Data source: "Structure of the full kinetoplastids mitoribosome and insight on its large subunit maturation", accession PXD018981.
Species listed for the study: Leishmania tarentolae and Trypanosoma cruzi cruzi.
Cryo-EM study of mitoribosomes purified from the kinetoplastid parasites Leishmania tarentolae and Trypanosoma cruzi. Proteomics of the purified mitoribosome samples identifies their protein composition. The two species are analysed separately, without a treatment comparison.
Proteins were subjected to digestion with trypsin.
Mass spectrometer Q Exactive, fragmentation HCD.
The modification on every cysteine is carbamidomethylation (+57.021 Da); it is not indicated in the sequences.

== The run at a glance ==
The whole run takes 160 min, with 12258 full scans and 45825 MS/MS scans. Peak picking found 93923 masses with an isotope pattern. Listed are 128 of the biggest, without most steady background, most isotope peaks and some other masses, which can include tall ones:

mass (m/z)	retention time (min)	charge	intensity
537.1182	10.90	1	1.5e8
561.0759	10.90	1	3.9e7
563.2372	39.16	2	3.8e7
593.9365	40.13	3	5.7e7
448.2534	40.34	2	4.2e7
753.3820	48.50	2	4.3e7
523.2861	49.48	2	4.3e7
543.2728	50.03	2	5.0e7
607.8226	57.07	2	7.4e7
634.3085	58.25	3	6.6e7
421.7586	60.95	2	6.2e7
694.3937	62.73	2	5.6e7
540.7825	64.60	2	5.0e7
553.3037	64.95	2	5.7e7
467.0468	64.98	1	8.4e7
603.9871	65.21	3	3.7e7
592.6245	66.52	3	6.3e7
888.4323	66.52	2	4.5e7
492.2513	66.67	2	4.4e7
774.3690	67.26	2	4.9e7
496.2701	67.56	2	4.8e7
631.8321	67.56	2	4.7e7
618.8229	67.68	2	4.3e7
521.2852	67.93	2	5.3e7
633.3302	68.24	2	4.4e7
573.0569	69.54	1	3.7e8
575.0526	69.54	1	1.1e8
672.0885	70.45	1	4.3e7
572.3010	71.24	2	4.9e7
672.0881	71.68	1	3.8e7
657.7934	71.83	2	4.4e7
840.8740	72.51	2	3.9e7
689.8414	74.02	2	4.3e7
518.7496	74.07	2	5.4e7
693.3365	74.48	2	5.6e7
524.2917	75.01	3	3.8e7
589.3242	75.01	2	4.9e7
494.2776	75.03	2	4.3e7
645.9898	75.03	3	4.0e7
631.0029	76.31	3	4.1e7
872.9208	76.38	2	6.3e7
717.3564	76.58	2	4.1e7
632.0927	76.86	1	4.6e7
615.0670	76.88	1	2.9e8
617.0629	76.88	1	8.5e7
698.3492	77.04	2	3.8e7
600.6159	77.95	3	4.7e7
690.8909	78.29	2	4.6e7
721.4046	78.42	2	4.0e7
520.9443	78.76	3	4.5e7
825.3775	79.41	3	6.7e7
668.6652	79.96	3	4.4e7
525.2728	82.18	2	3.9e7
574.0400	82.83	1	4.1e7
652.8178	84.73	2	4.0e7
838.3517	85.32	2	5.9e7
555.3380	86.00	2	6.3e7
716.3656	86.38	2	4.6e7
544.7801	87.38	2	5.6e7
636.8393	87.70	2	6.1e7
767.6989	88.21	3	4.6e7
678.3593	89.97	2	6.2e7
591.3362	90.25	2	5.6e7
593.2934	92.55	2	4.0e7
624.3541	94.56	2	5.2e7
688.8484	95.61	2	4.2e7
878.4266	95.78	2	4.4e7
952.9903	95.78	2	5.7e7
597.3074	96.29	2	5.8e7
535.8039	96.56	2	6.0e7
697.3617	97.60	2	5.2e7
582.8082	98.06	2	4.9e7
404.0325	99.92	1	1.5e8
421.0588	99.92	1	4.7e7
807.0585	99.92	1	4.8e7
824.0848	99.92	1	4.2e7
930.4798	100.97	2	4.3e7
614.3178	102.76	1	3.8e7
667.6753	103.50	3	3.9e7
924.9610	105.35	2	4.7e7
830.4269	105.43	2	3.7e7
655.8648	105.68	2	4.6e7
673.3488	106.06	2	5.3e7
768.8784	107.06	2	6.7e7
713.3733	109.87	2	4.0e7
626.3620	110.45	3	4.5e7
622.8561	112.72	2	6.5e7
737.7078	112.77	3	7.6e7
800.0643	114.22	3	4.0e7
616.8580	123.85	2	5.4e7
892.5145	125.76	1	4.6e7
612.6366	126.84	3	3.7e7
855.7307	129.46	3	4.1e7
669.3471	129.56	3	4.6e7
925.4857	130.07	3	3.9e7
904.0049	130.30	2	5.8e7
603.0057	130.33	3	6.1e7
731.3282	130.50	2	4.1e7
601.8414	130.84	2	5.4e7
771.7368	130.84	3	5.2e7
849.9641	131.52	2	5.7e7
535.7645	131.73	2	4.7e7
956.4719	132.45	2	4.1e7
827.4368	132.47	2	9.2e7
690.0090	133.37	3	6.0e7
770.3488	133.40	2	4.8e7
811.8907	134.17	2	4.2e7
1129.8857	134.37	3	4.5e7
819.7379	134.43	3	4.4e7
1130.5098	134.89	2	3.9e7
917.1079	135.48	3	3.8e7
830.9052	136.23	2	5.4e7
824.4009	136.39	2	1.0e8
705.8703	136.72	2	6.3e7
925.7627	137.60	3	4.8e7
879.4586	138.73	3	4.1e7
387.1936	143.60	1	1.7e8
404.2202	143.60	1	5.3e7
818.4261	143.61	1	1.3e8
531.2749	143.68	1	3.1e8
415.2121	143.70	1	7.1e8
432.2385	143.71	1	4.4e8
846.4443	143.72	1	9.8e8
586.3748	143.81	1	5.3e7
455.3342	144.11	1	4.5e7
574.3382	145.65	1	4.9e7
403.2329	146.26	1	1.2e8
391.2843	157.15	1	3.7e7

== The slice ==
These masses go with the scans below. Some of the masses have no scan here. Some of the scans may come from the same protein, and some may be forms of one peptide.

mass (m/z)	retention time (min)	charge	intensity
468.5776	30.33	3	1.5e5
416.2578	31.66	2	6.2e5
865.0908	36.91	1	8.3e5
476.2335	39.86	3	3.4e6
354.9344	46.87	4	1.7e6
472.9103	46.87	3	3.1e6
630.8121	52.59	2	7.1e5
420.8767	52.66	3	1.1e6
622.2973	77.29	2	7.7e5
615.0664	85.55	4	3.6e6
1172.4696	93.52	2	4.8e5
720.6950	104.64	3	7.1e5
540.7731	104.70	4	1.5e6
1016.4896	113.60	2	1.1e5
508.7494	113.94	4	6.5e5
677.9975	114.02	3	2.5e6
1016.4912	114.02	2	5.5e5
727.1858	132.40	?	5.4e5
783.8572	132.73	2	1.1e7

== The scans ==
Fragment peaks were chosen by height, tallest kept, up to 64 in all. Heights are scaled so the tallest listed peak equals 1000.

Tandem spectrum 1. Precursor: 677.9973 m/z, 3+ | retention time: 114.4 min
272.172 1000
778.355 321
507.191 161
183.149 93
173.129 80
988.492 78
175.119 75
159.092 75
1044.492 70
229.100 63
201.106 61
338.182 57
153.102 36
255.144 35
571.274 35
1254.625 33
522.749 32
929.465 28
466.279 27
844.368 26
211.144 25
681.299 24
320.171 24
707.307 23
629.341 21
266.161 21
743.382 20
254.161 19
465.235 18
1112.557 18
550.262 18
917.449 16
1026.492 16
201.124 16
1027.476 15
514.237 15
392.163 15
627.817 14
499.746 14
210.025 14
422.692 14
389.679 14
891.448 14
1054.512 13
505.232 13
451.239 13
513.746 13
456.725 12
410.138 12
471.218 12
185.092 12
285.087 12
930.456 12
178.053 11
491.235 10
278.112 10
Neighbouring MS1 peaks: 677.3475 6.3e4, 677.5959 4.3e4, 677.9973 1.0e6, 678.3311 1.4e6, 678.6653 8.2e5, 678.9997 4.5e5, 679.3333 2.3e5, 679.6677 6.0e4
Proposed peptides:
  SLHKYNWDPLPMYDPR (confident, 99%)
From: Uncharacterized protein (LtaPh_3307201, A0A640KRR6)
Identified fragments:
272.172	y2
778.355	y6
507.191	PMYD internal
183.149	PL-CO internal
173.129	a2
988.492	y8
175.119	y1
159.092	immonium W
1044.492	b8
229.100	PM internal
201.106	PM-CO internal
338.182	b3
255.144	y2-NH3
571.274	b9(2+)
1254.625	b10
522.749	b8(2+)
929.465	b7
466.279	b4
211.144	PL internal
681.299	y5
320.171	b3-H2O
629.341	b5
266.161	HK internal
743.382	b6
254.161	y2-H2O
465.235	b7(2+)
550.262	y4
201.124	b2
514.237	b8-NH3(2+)
392.163	PMY internal
627.817	b10(2+)
389.679	y6(2+)
891.448	y7
513.746	b8-H2O(2+)
456.725	b7-NH3(2+)
410.138	MYD internal
278.112	YN internal

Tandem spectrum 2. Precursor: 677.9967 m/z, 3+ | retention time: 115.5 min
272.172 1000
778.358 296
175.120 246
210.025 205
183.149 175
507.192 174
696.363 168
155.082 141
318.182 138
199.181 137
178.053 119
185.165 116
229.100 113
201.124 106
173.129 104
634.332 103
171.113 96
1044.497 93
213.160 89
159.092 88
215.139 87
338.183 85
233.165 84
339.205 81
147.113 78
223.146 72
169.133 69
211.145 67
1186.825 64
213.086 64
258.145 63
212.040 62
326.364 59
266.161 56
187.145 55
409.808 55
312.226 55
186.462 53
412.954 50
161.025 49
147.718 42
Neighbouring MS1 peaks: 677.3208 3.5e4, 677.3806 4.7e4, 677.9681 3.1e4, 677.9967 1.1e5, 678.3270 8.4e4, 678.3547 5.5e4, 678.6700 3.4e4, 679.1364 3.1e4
Same precursor as scan 1. Shared peaks include scan 1's b2, b3, b8, y1, y2 and y6.
Proposed peptides:
  SLHKYNWDPLPMYDPR (fairly confident, 90%)
From: Uncharacterized protein (LtaPh_3307201, A0A640KRR6)
Identified fragments:
272.172	y2
778.358	y6
175.120	y1
507.192	PMYD internal
201.124	b2
173.129	a2
1044.497	b8
159.092	immonium W
338.183	b3

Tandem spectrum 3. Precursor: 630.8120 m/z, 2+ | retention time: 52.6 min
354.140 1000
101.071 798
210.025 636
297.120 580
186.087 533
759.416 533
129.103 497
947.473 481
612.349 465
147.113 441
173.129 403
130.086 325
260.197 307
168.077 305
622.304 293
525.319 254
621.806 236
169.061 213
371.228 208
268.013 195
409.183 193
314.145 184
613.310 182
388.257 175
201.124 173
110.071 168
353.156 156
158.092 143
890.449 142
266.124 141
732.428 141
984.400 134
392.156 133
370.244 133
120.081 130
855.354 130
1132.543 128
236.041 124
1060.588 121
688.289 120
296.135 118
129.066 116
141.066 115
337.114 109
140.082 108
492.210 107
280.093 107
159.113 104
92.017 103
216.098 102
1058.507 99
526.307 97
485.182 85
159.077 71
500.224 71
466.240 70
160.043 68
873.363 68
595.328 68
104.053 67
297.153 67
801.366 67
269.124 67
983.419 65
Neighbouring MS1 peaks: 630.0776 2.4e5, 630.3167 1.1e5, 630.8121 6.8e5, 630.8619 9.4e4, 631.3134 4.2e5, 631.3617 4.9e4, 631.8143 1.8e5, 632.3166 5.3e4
Proposed peptides:
  QGQGMFSHQLK (confident, 99%)
From: Uncharacterized protein (LtaPh_3307201, A0A640KRR6)
Identified fragments:
354.140	b4-NH3
101.071	a1
297.120	b3-NH3
186.087	b2
759.416	y6
129.103	y1-H2O
947.473	y8
612.349	y5
147.113	y1
130.086	y1-NH3
260.197	y2
168.077	b2-H2O
622.304	precursor-NH3(2+)
525.319	y4
621.806	precursor-H2O(2+)
169.061	b2-NH3
371.228	y3-NH3
314.145	b3
388.257	y3
110.071	immonium H
353.156	b4-H2O
158.092	a2
890.449	y7
266.124	HQ internal
984.400	b9-NH3
370.244	y3-H2O
120.081	immonium F
855.354	b8-H2O
1132.543	y10
296.135	b3-H2O
492.210	b9-H2O(2+)
1058.507	y9-NH3
485.182	b5-NH3
500.224	FSHQ internal
466.240	SHQL internal
873.363	b8
595.328	y5-NH3
104.053	immonium M
983.419	b9-H2O

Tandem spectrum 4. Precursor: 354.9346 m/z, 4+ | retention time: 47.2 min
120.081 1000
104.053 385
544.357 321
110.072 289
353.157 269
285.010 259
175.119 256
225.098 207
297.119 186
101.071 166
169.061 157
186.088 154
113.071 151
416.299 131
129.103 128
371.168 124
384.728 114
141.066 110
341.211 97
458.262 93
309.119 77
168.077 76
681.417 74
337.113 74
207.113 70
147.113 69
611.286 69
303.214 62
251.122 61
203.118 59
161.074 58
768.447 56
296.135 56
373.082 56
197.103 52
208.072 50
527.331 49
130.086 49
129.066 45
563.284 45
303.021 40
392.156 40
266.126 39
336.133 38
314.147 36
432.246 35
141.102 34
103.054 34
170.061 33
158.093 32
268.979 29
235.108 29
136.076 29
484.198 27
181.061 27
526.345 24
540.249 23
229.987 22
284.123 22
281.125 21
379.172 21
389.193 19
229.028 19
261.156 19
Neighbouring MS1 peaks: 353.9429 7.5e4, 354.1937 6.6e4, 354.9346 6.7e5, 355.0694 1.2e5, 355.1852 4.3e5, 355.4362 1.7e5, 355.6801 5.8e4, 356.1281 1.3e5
Against scan 3, this peptide measures about 156.10 Da heavier. Recurring here: scan 3's b2 and b3. Moved by the same mass: that scan's y1 to 303.214 (y2 here), y2 to 416.299 (y3 here), y3 to 544.357 (y4 here), y4 to 681.417 (y5 here), y5 to 768.447 (y6 here).
Proposed peptides:
  QGQGMFSHQLKR (confident, 99%)
From: Uncharacterized protein (LtaPh_3307201, A0A640KRR6)
Identified fragments:
120.081	immonium F
104.053	immonium M
544.357	y4
110.072	immonium H
353.157	b4-H2O
175.119	y1
225.098	SH internal
297.119	b3-NH3
101.071	a1
169.061	b2-NH3
186.088	b2
416.299	y3
371.168	b4
384.728	y6(2+)
341.211	y5(2+)
458.262	y7(2+)
168.077	b2-H2O
681.417	y5
207.113	FS-CO internal
303.214	y2
768.447	y6
296.135	b3-H2O
197.103	SH-CO internal
527.331	y4-NH3
266.126	HQ internal
314.147	b3
158.093	a2
235.108	FS internal
484.198	b5-H2O
526.345	y4-H2O

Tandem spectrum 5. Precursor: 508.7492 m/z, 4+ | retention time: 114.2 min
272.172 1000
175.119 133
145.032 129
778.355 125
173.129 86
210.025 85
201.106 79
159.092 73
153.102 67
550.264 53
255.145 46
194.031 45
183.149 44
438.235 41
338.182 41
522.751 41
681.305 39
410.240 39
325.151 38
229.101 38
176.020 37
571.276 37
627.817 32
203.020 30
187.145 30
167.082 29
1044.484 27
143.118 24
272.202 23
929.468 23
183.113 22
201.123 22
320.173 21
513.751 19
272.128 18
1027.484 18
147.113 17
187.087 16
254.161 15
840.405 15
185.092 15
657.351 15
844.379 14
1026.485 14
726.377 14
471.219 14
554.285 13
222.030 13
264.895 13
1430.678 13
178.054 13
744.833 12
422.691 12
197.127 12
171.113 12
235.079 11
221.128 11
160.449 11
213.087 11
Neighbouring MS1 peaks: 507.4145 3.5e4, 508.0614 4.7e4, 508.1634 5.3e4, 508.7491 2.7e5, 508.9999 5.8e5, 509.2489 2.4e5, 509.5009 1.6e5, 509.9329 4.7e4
The same neutral mass as scan 2, in a different charge state. Recurring here: scan 2's b2, b3, b8, y1, y2 and y6.
Proposed peptides:
  SLHKYNWDPLPMYDPR (confident, 99%)
From: Uncharacterized protein (LtaPh_3307201, A0A640KRR6)
Identified fragments:
272.172	y2
175.119	y1
778.355	y6
173.129	a2
201.106	PM-CO internal
159.092	immonium W
550.264	y4
255.145	y2-NH3
338.182	b3
522.751	b8(2+)
681.305	y5
229.101	PM internal
571.276	b9(2+)
627.817	b10(2+)
1044.484	b8
929.468	b7
183.113	b2-H2O
201.123	b2
320.173	b3-H2O
1027.484	b8-H2O iso1
254.161	y2-H2O
185.092	DP-CO internal
1026.485	b8-H2O
213.087	DP internal

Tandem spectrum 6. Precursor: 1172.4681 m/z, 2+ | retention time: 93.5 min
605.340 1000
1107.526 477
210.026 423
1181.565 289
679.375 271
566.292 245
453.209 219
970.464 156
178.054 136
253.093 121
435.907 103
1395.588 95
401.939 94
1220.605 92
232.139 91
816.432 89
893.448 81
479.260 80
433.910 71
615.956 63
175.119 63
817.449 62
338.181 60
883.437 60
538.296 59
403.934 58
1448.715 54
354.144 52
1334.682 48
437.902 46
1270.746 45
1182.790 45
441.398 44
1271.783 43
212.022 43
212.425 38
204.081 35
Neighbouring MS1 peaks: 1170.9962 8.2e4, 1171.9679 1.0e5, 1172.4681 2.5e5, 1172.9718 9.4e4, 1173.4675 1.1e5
Proposed peptides: unassigned

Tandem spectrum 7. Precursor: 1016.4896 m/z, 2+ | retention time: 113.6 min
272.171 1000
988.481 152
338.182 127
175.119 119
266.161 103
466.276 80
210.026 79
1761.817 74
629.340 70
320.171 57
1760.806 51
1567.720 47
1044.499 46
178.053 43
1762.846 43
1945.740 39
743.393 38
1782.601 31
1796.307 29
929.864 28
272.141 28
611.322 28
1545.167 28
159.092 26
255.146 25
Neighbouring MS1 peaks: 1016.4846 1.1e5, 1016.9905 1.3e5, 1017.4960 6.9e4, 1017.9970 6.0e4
The same neutral mass as scan 5, at another charge. The peaks in common include that scan's b3, b8, y1 and y2.
Proposed peptides:
  SLHKYNWDPLPMYDPR (fairly confident, 90%)
From: Uncharacterized protein (LtaPh_3307201, A0A640KRR6)
Identified fragments:
272.171	y2
988.481	y8
338.182	b3
175.119	y1
266.161	HK internal
466.276	b4
1761.817	b14 iso1
629.340	b5
320.171	b3-H2O
1760.806	b14
1044.499	b8
611.322	b5-H2O
159.092	immonium W
255.146	y2-NH3

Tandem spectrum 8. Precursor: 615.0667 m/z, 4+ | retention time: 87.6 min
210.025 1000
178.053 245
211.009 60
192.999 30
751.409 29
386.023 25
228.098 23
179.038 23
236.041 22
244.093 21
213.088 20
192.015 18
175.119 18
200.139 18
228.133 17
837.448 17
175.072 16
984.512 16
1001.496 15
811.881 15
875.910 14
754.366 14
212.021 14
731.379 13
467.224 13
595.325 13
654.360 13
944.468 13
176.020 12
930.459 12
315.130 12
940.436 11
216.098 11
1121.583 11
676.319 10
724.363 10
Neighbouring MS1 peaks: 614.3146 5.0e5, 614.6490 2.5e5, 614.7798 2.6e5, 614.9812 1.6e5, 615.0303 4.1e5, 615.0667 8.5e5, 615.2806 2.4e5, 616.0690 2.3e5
Proposed peptides: unidentified

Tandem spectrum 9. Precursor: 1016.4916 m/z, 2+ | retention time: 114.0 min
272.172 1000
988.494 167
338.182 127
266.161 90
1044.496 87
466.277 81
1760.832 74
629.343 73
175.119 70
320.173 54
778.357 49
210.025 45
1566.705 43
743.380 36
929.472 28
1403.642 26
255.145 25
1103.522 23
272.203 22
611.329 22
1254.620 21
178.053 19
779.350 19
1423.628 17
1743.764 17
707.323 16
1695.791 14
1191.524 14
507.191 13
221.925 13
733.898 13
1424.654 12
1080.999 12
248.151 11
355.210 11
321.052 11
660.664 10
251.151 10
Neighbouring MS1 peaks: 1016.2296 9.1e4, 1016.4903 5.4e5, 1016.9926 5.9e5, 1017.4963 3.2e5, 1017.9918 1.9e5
The same neutral mass as scan 2, in a different charge state, but 2 min earlier. Shared peaks include scan 2's b3, b8, y1, y2 and y6.
Proposed peptides:
  SLHKYNWDPLPMYDPR (confident, 99%)
From: Uncharacterized protein (LtaPh_3307201, A0A640KRR6)
Identified fragments:
272.172	y2
988.494	y8
338.182	b3
266.161	HK internal
1044.496	b8
466.277	b4
1760.832	b14
629.343	b5
175.119	y1
320.173	b3-H2O
778.357	y6
1566.705	y12
743.380	b6
929.472	b7
1403.642	y11
255.145	y2-NH3
1103.522	y9
611.329	b5-H2O
1254.620	b10
1743.764	b14-NH3
507.191	PMYD internal
251.151	LH internal

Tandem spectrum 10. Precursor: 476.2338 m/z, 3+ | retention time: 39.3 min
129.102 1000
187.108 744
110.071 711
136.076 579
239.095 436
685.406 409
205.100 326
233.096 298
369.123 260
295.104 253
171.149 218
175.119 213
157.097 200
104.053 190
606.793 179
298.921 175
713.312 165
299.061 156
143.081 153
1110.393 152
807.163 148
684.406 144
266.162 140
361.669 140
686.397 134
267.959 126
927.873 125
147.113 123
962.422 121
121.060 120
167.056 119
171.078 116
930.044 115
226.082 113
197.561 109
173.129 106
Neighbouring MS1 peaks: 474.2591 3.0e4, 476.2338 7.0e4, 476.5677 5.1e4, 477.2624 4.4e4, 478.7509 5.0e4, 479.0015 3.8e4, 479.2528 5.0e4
Proposed peptides: no peptide assigned

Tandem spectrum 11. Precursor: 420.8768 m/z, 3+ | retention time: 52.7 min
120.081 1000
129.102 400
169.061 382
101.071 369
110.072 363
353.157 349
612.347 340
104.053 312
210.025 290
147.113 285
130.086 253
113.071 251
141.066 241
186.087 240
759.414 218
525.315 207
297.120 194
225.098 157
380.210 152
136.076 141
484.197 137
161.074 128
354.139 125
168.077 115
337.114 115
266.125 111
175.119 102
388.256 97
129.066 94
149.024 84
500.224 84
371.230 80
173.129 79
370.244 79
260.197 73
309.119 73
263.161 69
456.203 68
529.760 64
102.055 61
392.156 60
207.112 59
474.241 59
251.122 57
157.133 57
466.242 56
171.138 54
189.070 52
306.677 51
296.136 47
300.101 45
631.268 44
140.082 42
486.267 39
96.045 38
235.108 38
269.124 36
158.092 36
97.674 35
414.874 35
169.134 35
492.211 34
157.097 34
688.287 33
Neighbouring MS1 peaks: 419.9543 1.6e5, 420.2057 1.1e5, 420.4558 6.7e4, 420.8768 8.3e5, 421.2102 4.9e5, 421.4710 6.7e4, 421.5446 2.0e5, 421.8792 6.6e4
Same neutral mass as scan 3, at another charge and at about the same time. Shared peaks include scan 3's b2, y1, y2, y3, y4, y5 and y6.
Proposed peptides:
  QGQGMFSHQLK (confident, 99%)
From: Uncharacterized protein (LtaPh_3307201, A0A640KRR6)
Identified fragments:
120.081	immonium F
129.102	y1-H2O
169.061	b2-NH3
101.071	a1
110.072	immonium H
353.157	b4-H2O
612.347	y5
104.053	immonium M
147.113	y1
130.086	y1-NH3
186.087	b2
759.414	y6
525.315	y4
297.120	b3-NH3
225.098	SH internal
380.210	y6(2+)
484.197	b5-H2O
161.074	GM-CO internal
354.139	b4-NH3
168.077	b2-H2O
266.125	HQ internal
388.256	y3
500.224	FSHQ internal
371.230	y3-NH3
370.244	y3-H2O
260.197	y2
263.161	y4(2+)
529.760	y9-NH3(2+)
207.112	FS-CO internal
474.241	y8(2+)
466.242	SHQL internal
189.070	GM internal
306.677	y5(2+)
296.136	b3-H2O
631.268	b6-H2O
235.108	FS internal
158.092	a2
414.874	precursor-H2O(3+)
492.211	b9-H2O(2+)

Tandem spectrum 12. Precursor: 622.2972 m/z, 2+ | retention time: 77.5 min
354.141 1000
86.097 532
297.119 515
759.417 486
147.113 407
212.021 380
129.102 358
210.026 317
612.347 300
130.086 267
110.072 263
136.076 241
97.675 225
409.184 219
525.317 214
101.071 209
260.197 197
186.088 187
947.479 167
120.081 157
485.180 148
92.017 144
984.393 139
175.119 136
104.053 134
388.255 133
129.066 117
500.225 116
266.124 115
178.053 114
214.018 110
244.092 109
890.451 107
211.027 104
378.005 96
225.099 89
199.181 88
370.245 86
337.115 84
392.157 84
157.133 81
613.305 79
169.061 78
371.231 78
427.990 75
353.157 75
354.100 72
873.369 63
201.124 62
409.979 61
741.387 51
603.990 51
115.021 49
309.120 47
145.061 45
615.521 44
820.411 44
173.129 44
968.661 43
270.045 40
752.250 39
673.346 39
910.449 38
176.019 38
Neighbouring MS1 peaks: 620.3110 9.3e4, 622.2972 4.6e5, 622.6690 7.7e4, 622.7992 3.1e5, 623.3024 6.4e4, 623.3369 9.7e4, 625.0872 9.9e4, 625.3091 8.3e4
Relative to scan 11, the neutral mass is about 17.03 Da lighter. Recurring here: that scan's y1, y2, y3, y4, y5 and y6. Shifted by that mass: scan 11's b2 to 169.061.
Proposed peptides:
  [-17.0265]-QGQGMFSHQLK (confident, 99%)
From: Uncharacterized protein (LtaPh_3307201, A0A640KRR6)
Identified fragments:
354.141	b4
86.097	immonium L/I
297.119	b3
759.417	y6
147.113	y1
129.102	y1-H2O
612.347	y5
130.086	y1-NH3
110.072	immonium H
525.317	y4
101.071	immonium Q
260.197	y2
186.088	GQ internal
947.479	y8
120.081	immonium F
485.180	b5
984.393	b9
104.053	immonium M
388.255	y3
500.225	FSHQ internal
266.124	HQ internal
890.451	y7
225.099	SH internal
370.245	y3-H2O
337.115	b4-NH3
169.061	b2
371.231	y3-NH3
353.157	SHQ internal

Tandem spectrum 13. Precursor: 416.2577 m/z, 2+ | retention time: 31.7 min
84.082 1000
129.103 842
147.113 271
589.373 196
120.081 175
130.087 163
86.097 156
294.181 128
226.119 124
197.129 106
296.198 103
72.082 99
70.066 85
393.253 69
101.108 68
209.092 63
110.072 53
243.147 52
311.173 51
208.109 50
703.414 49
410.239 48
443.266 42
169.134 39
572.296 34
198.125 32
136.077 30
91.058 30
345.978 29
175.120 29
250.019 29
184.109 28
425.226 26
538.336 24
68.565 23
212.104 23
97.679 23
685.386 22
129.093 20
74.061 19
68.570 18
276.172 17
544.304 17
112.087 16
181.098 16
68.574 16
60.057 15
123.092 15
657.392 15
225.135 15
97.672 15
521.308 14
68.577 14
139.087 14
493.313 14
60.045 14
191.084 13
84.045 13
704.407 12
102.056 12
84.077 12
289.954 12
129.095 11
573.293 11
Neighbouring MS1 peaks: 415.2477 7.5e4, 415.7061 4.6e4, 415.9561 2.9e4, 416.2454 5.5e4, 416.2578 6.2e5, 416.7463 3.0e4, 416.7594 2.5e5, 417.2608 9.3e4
Proposed peptides:
  KNPVVFK (confident, 99%)
From: Uncharacterized protein (LtaPh_3307201, A0A640KRR6)
Identified fragments:
84.082	immonium K-NH3
129.103	y1-H2O
147.113	y1
589.373	y5
120.081	immonium F
130.087	y1-NH3
294.181	y2
226.119	b2-NH3
296.198	PVV internal
72.082	immonium V
70.066	immonium P
393.253	y3
101.108	a1
243.147	b2
311.173	NPV internal
703.414	y6
410.239	NPVV internal
443.266	PVVF internal
538.336	b5
276.172	y2-H2O
225.135	b2-H2O
521.308	b5-NH3

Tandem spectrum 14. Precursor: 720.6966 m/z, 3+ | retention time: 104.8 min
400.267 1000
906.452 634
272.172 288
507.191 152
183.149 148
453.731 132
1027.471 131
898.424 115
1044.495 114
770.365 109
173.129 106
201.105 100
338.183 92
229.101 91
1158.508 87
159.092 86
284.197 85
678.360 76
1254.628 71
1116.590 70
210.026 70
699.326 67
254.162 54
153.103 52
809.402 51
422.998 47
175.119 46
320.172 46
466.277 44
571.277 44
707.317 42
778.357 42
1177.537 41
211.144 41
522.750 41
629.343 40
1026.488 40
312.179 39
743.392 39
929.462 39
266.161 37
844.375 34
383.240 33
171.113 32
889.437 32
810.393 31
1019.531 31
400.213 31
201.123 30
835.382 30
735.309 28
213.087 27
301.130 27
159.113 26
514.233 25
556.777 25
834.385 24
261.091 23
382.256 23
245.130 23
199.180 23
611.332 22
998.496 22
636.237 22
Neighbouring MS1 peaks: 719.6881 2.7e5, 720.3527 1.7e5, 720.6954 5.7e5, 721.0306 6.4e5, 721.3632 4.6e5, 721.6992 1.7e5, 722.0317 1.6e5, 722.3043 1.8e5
Against scan 1, the neutral mass is about 128.10 Da heavier. Shared peaks include that scan's b4, b5, b6, b7, b8, b8(2+), b9(2+) and b10. Moved by the same mass, divided by the ion's charge: that scan's y2 to 400.267 (y3 here), y4 to 678.360 (y5 here), y5 to 809.402 (y6 here), y6 to 906.452 (y7 here), y6(2+) to 453.731 (y7(2+) here).
Proposed peptides:
  SLHKYNWDPLPMYDPRK (confident, 99%)
From: Uncharacterized protein (LtaPh_3307201, A0A640KRR6)
Identified fragments:
400.267	y3
906.452	y7
507.191	PMYD internal
183.149	PL-CO internal
453.731	y7(2+)
1027.471	b8-NH3
1044.495	b8
173.129	a2
201.105	PM-CO internal
338.183	b3
229.101	PM internal
159.092	immonium W
678.360	y5
1254.628	b10
1116.590	y9
254.162	PR internal
809.402	y6
320.172	b3-H2O
466.277	b4
571.277	b9(2+)
211.144	PL internal
522.750	b8(2+)
629.343	b5
1026.488	b8-H2O
743.392	b6
929.462	b7
266.161	HK internal
383.240	y3-NH3
1019.531	y8
201.123	b2
213.087	DP internal
301.130	NW internal
514.233	b8-NH3(2+)
382.256	y3-H2O
611.332	b5-H2O

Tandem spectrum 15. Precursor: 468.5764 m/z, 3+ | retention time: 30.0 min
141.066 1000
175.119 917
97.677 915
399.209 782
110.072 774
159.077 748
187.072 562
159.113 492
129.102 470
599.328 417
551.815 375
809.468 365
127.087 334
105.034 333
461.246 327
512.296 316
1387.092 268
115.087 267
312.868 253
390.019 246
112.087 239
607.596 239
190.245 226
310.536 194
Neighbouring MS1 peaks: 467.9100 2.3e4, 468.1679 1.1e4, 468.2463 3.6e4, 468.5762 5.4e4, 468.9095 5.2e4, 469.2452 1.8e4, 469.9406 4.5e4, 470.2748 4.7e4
Proposed peptides:
  KFSQWQSLHSR (fairly confident, 90%)
From: Uncharacterized protein (C4B63_325g5, A0A2V2UM92, Trypanosoma cruzi)
Identified fragments:
175.119	y1
399.209	y3
110.072	immonium H
599.328	y5
512.296	y4
112.087	immonium R-NH3

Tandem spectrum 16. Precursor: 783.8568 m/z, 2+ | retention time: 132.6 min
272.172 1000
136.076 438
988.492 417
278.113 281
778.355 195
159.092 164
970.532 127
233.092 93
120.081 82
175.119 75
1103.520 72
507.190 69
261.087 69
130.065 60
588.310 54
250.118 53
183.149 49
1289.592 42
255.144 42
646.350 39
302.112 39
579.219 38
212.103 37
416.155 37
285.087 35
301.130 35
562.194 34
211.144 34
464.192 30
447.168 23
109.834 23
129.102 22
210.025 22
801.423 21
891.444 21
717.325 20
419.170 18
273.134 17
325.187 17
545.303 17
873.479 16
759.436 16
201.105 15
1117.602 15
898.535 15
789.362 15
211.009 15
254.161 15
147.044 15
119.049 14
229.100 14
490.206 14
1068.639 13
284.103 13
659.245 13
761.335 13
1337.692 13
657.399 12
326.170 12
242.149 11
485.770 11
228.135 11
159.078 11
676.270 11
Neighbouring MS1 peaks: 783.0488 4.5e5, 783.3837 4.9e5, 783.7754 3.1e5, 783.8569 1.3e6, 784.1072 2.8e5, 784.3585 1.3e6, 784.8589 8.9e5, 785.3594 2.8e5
Relative to scan 7, the neutral mass is about 465.27 Da lighter. Shared peaks include that scan's y1, y2 and y8. Shifted by that mass: scan 7's b8 to 579.219 (b4 here).
Proposed peptides:
  YNWDPLPMYDPR (confident, 99%)
From: Uncharacterized protein (LtaPh_3307201, A0A640KRR6)
Identified fragments:
272.172	y2
136.076	immonium Y
988.492	y8
278.113	b2
778.355	y6
159.092	immonium W
175.119	y1
1103.520	y9
507.190	PMYD internal
261.087	b2-NH3
250.118	a2
183.149	PL-CO internal
1289.592	y10
255.144	y2-NH3
302.112	WD internal
579.219	b4
416.155	NWD internal
301.130	NW internal
562.194	b4-NH3
211.144	PL internal
464.192	b3
447.168	b3-NH3
891.444	y7
717.325	PLPMYD internal
273.134	NW-CO internal
201.105	PM-CO internal
789.362	b6
254.161	y2-H2O
229.100	PM internal
659.245	b5-NH3
761.335	y6-NH3
326.170	DPL internal
676.270	b5
Apparently also in the isolation window: SALSKAVIQLGYFPNITTTAPR, charge 3, m/z 783.44; its peaks: b2 159.078, y5 545.303, y6 646.350, y7 759.436, y8 873.479, b9 898.535, y9 970.532, b11 1068.639, y10 1117.602, y12 1337.692

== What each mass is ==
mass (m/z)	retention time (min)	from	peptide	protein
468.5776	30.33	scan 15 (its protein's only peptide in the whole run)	KFSQWQSLHSR	Uncharacterized protein (A0A2V2UM92) (rests on one peptide)
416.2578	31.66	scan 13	KNPVVFK	Uncharacterized protein (A0A640KRR6)
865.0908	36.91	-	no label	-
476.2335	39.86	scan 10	no label	-
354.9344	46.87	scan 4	QGQGMFSHQLKR	Uncharacterized protein (A0A640KRR6)
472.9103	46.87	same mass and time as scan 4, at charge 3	QGQGMFSHQLKR	Uncharacterized protein (A0A640KRR6)
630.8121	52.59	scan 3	QGQGMFSHQLK	Uncharacterized protein (A0A640KRR6)
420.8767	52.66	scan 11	QGQGMFSHQLK	Uncharacterized protein (A0A640KRR6)
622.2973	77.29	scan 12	[-17.0265]-QGQGMFSHQLK	Uncharacterized protein (A0A640KRR6)
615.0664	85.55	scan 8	no label	-
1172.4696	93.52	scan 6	no label	-
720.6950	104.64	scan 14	SLHKYNWDPLPMYDPRK	Uncharacterized protein (A0A640KRR6)
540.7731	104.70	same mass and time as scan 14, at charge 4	SLHKYNWDPLPMYDPRK	Uncharacterized protein (A0A640KRR6)
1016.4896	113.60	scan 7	SLHKYNWDPLPMYDPR	Uncharacterized protein (A0A640KRR6)
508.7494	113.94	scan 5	SLHKYNWDPLPMYDPR	Uncharacterized protein (A0A640KRR6)
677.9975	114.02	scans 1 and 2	SLHKYNWDPLPMYDPR	Uncharacterized protein (A0A640KRR6)
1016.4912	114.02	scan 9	SLHKYNWDPLPMYDPR	Uncharacterized protein (A0A640KRR6)
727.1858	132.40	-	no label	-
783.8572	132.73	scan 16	YNWDPLPMYDPR	Uncharacterized protein (A0A640KRR6)

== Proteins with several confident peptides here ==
- Scans 1, 2, 3, 4, 5, 7, 9, 11, 12, 13, 14 and 16: 6 peptides of Uncharacterized protein (LtaPh_3307201, A0A640KRR6). These scans cover residues 10-28 and 34-50 of its 152 residues.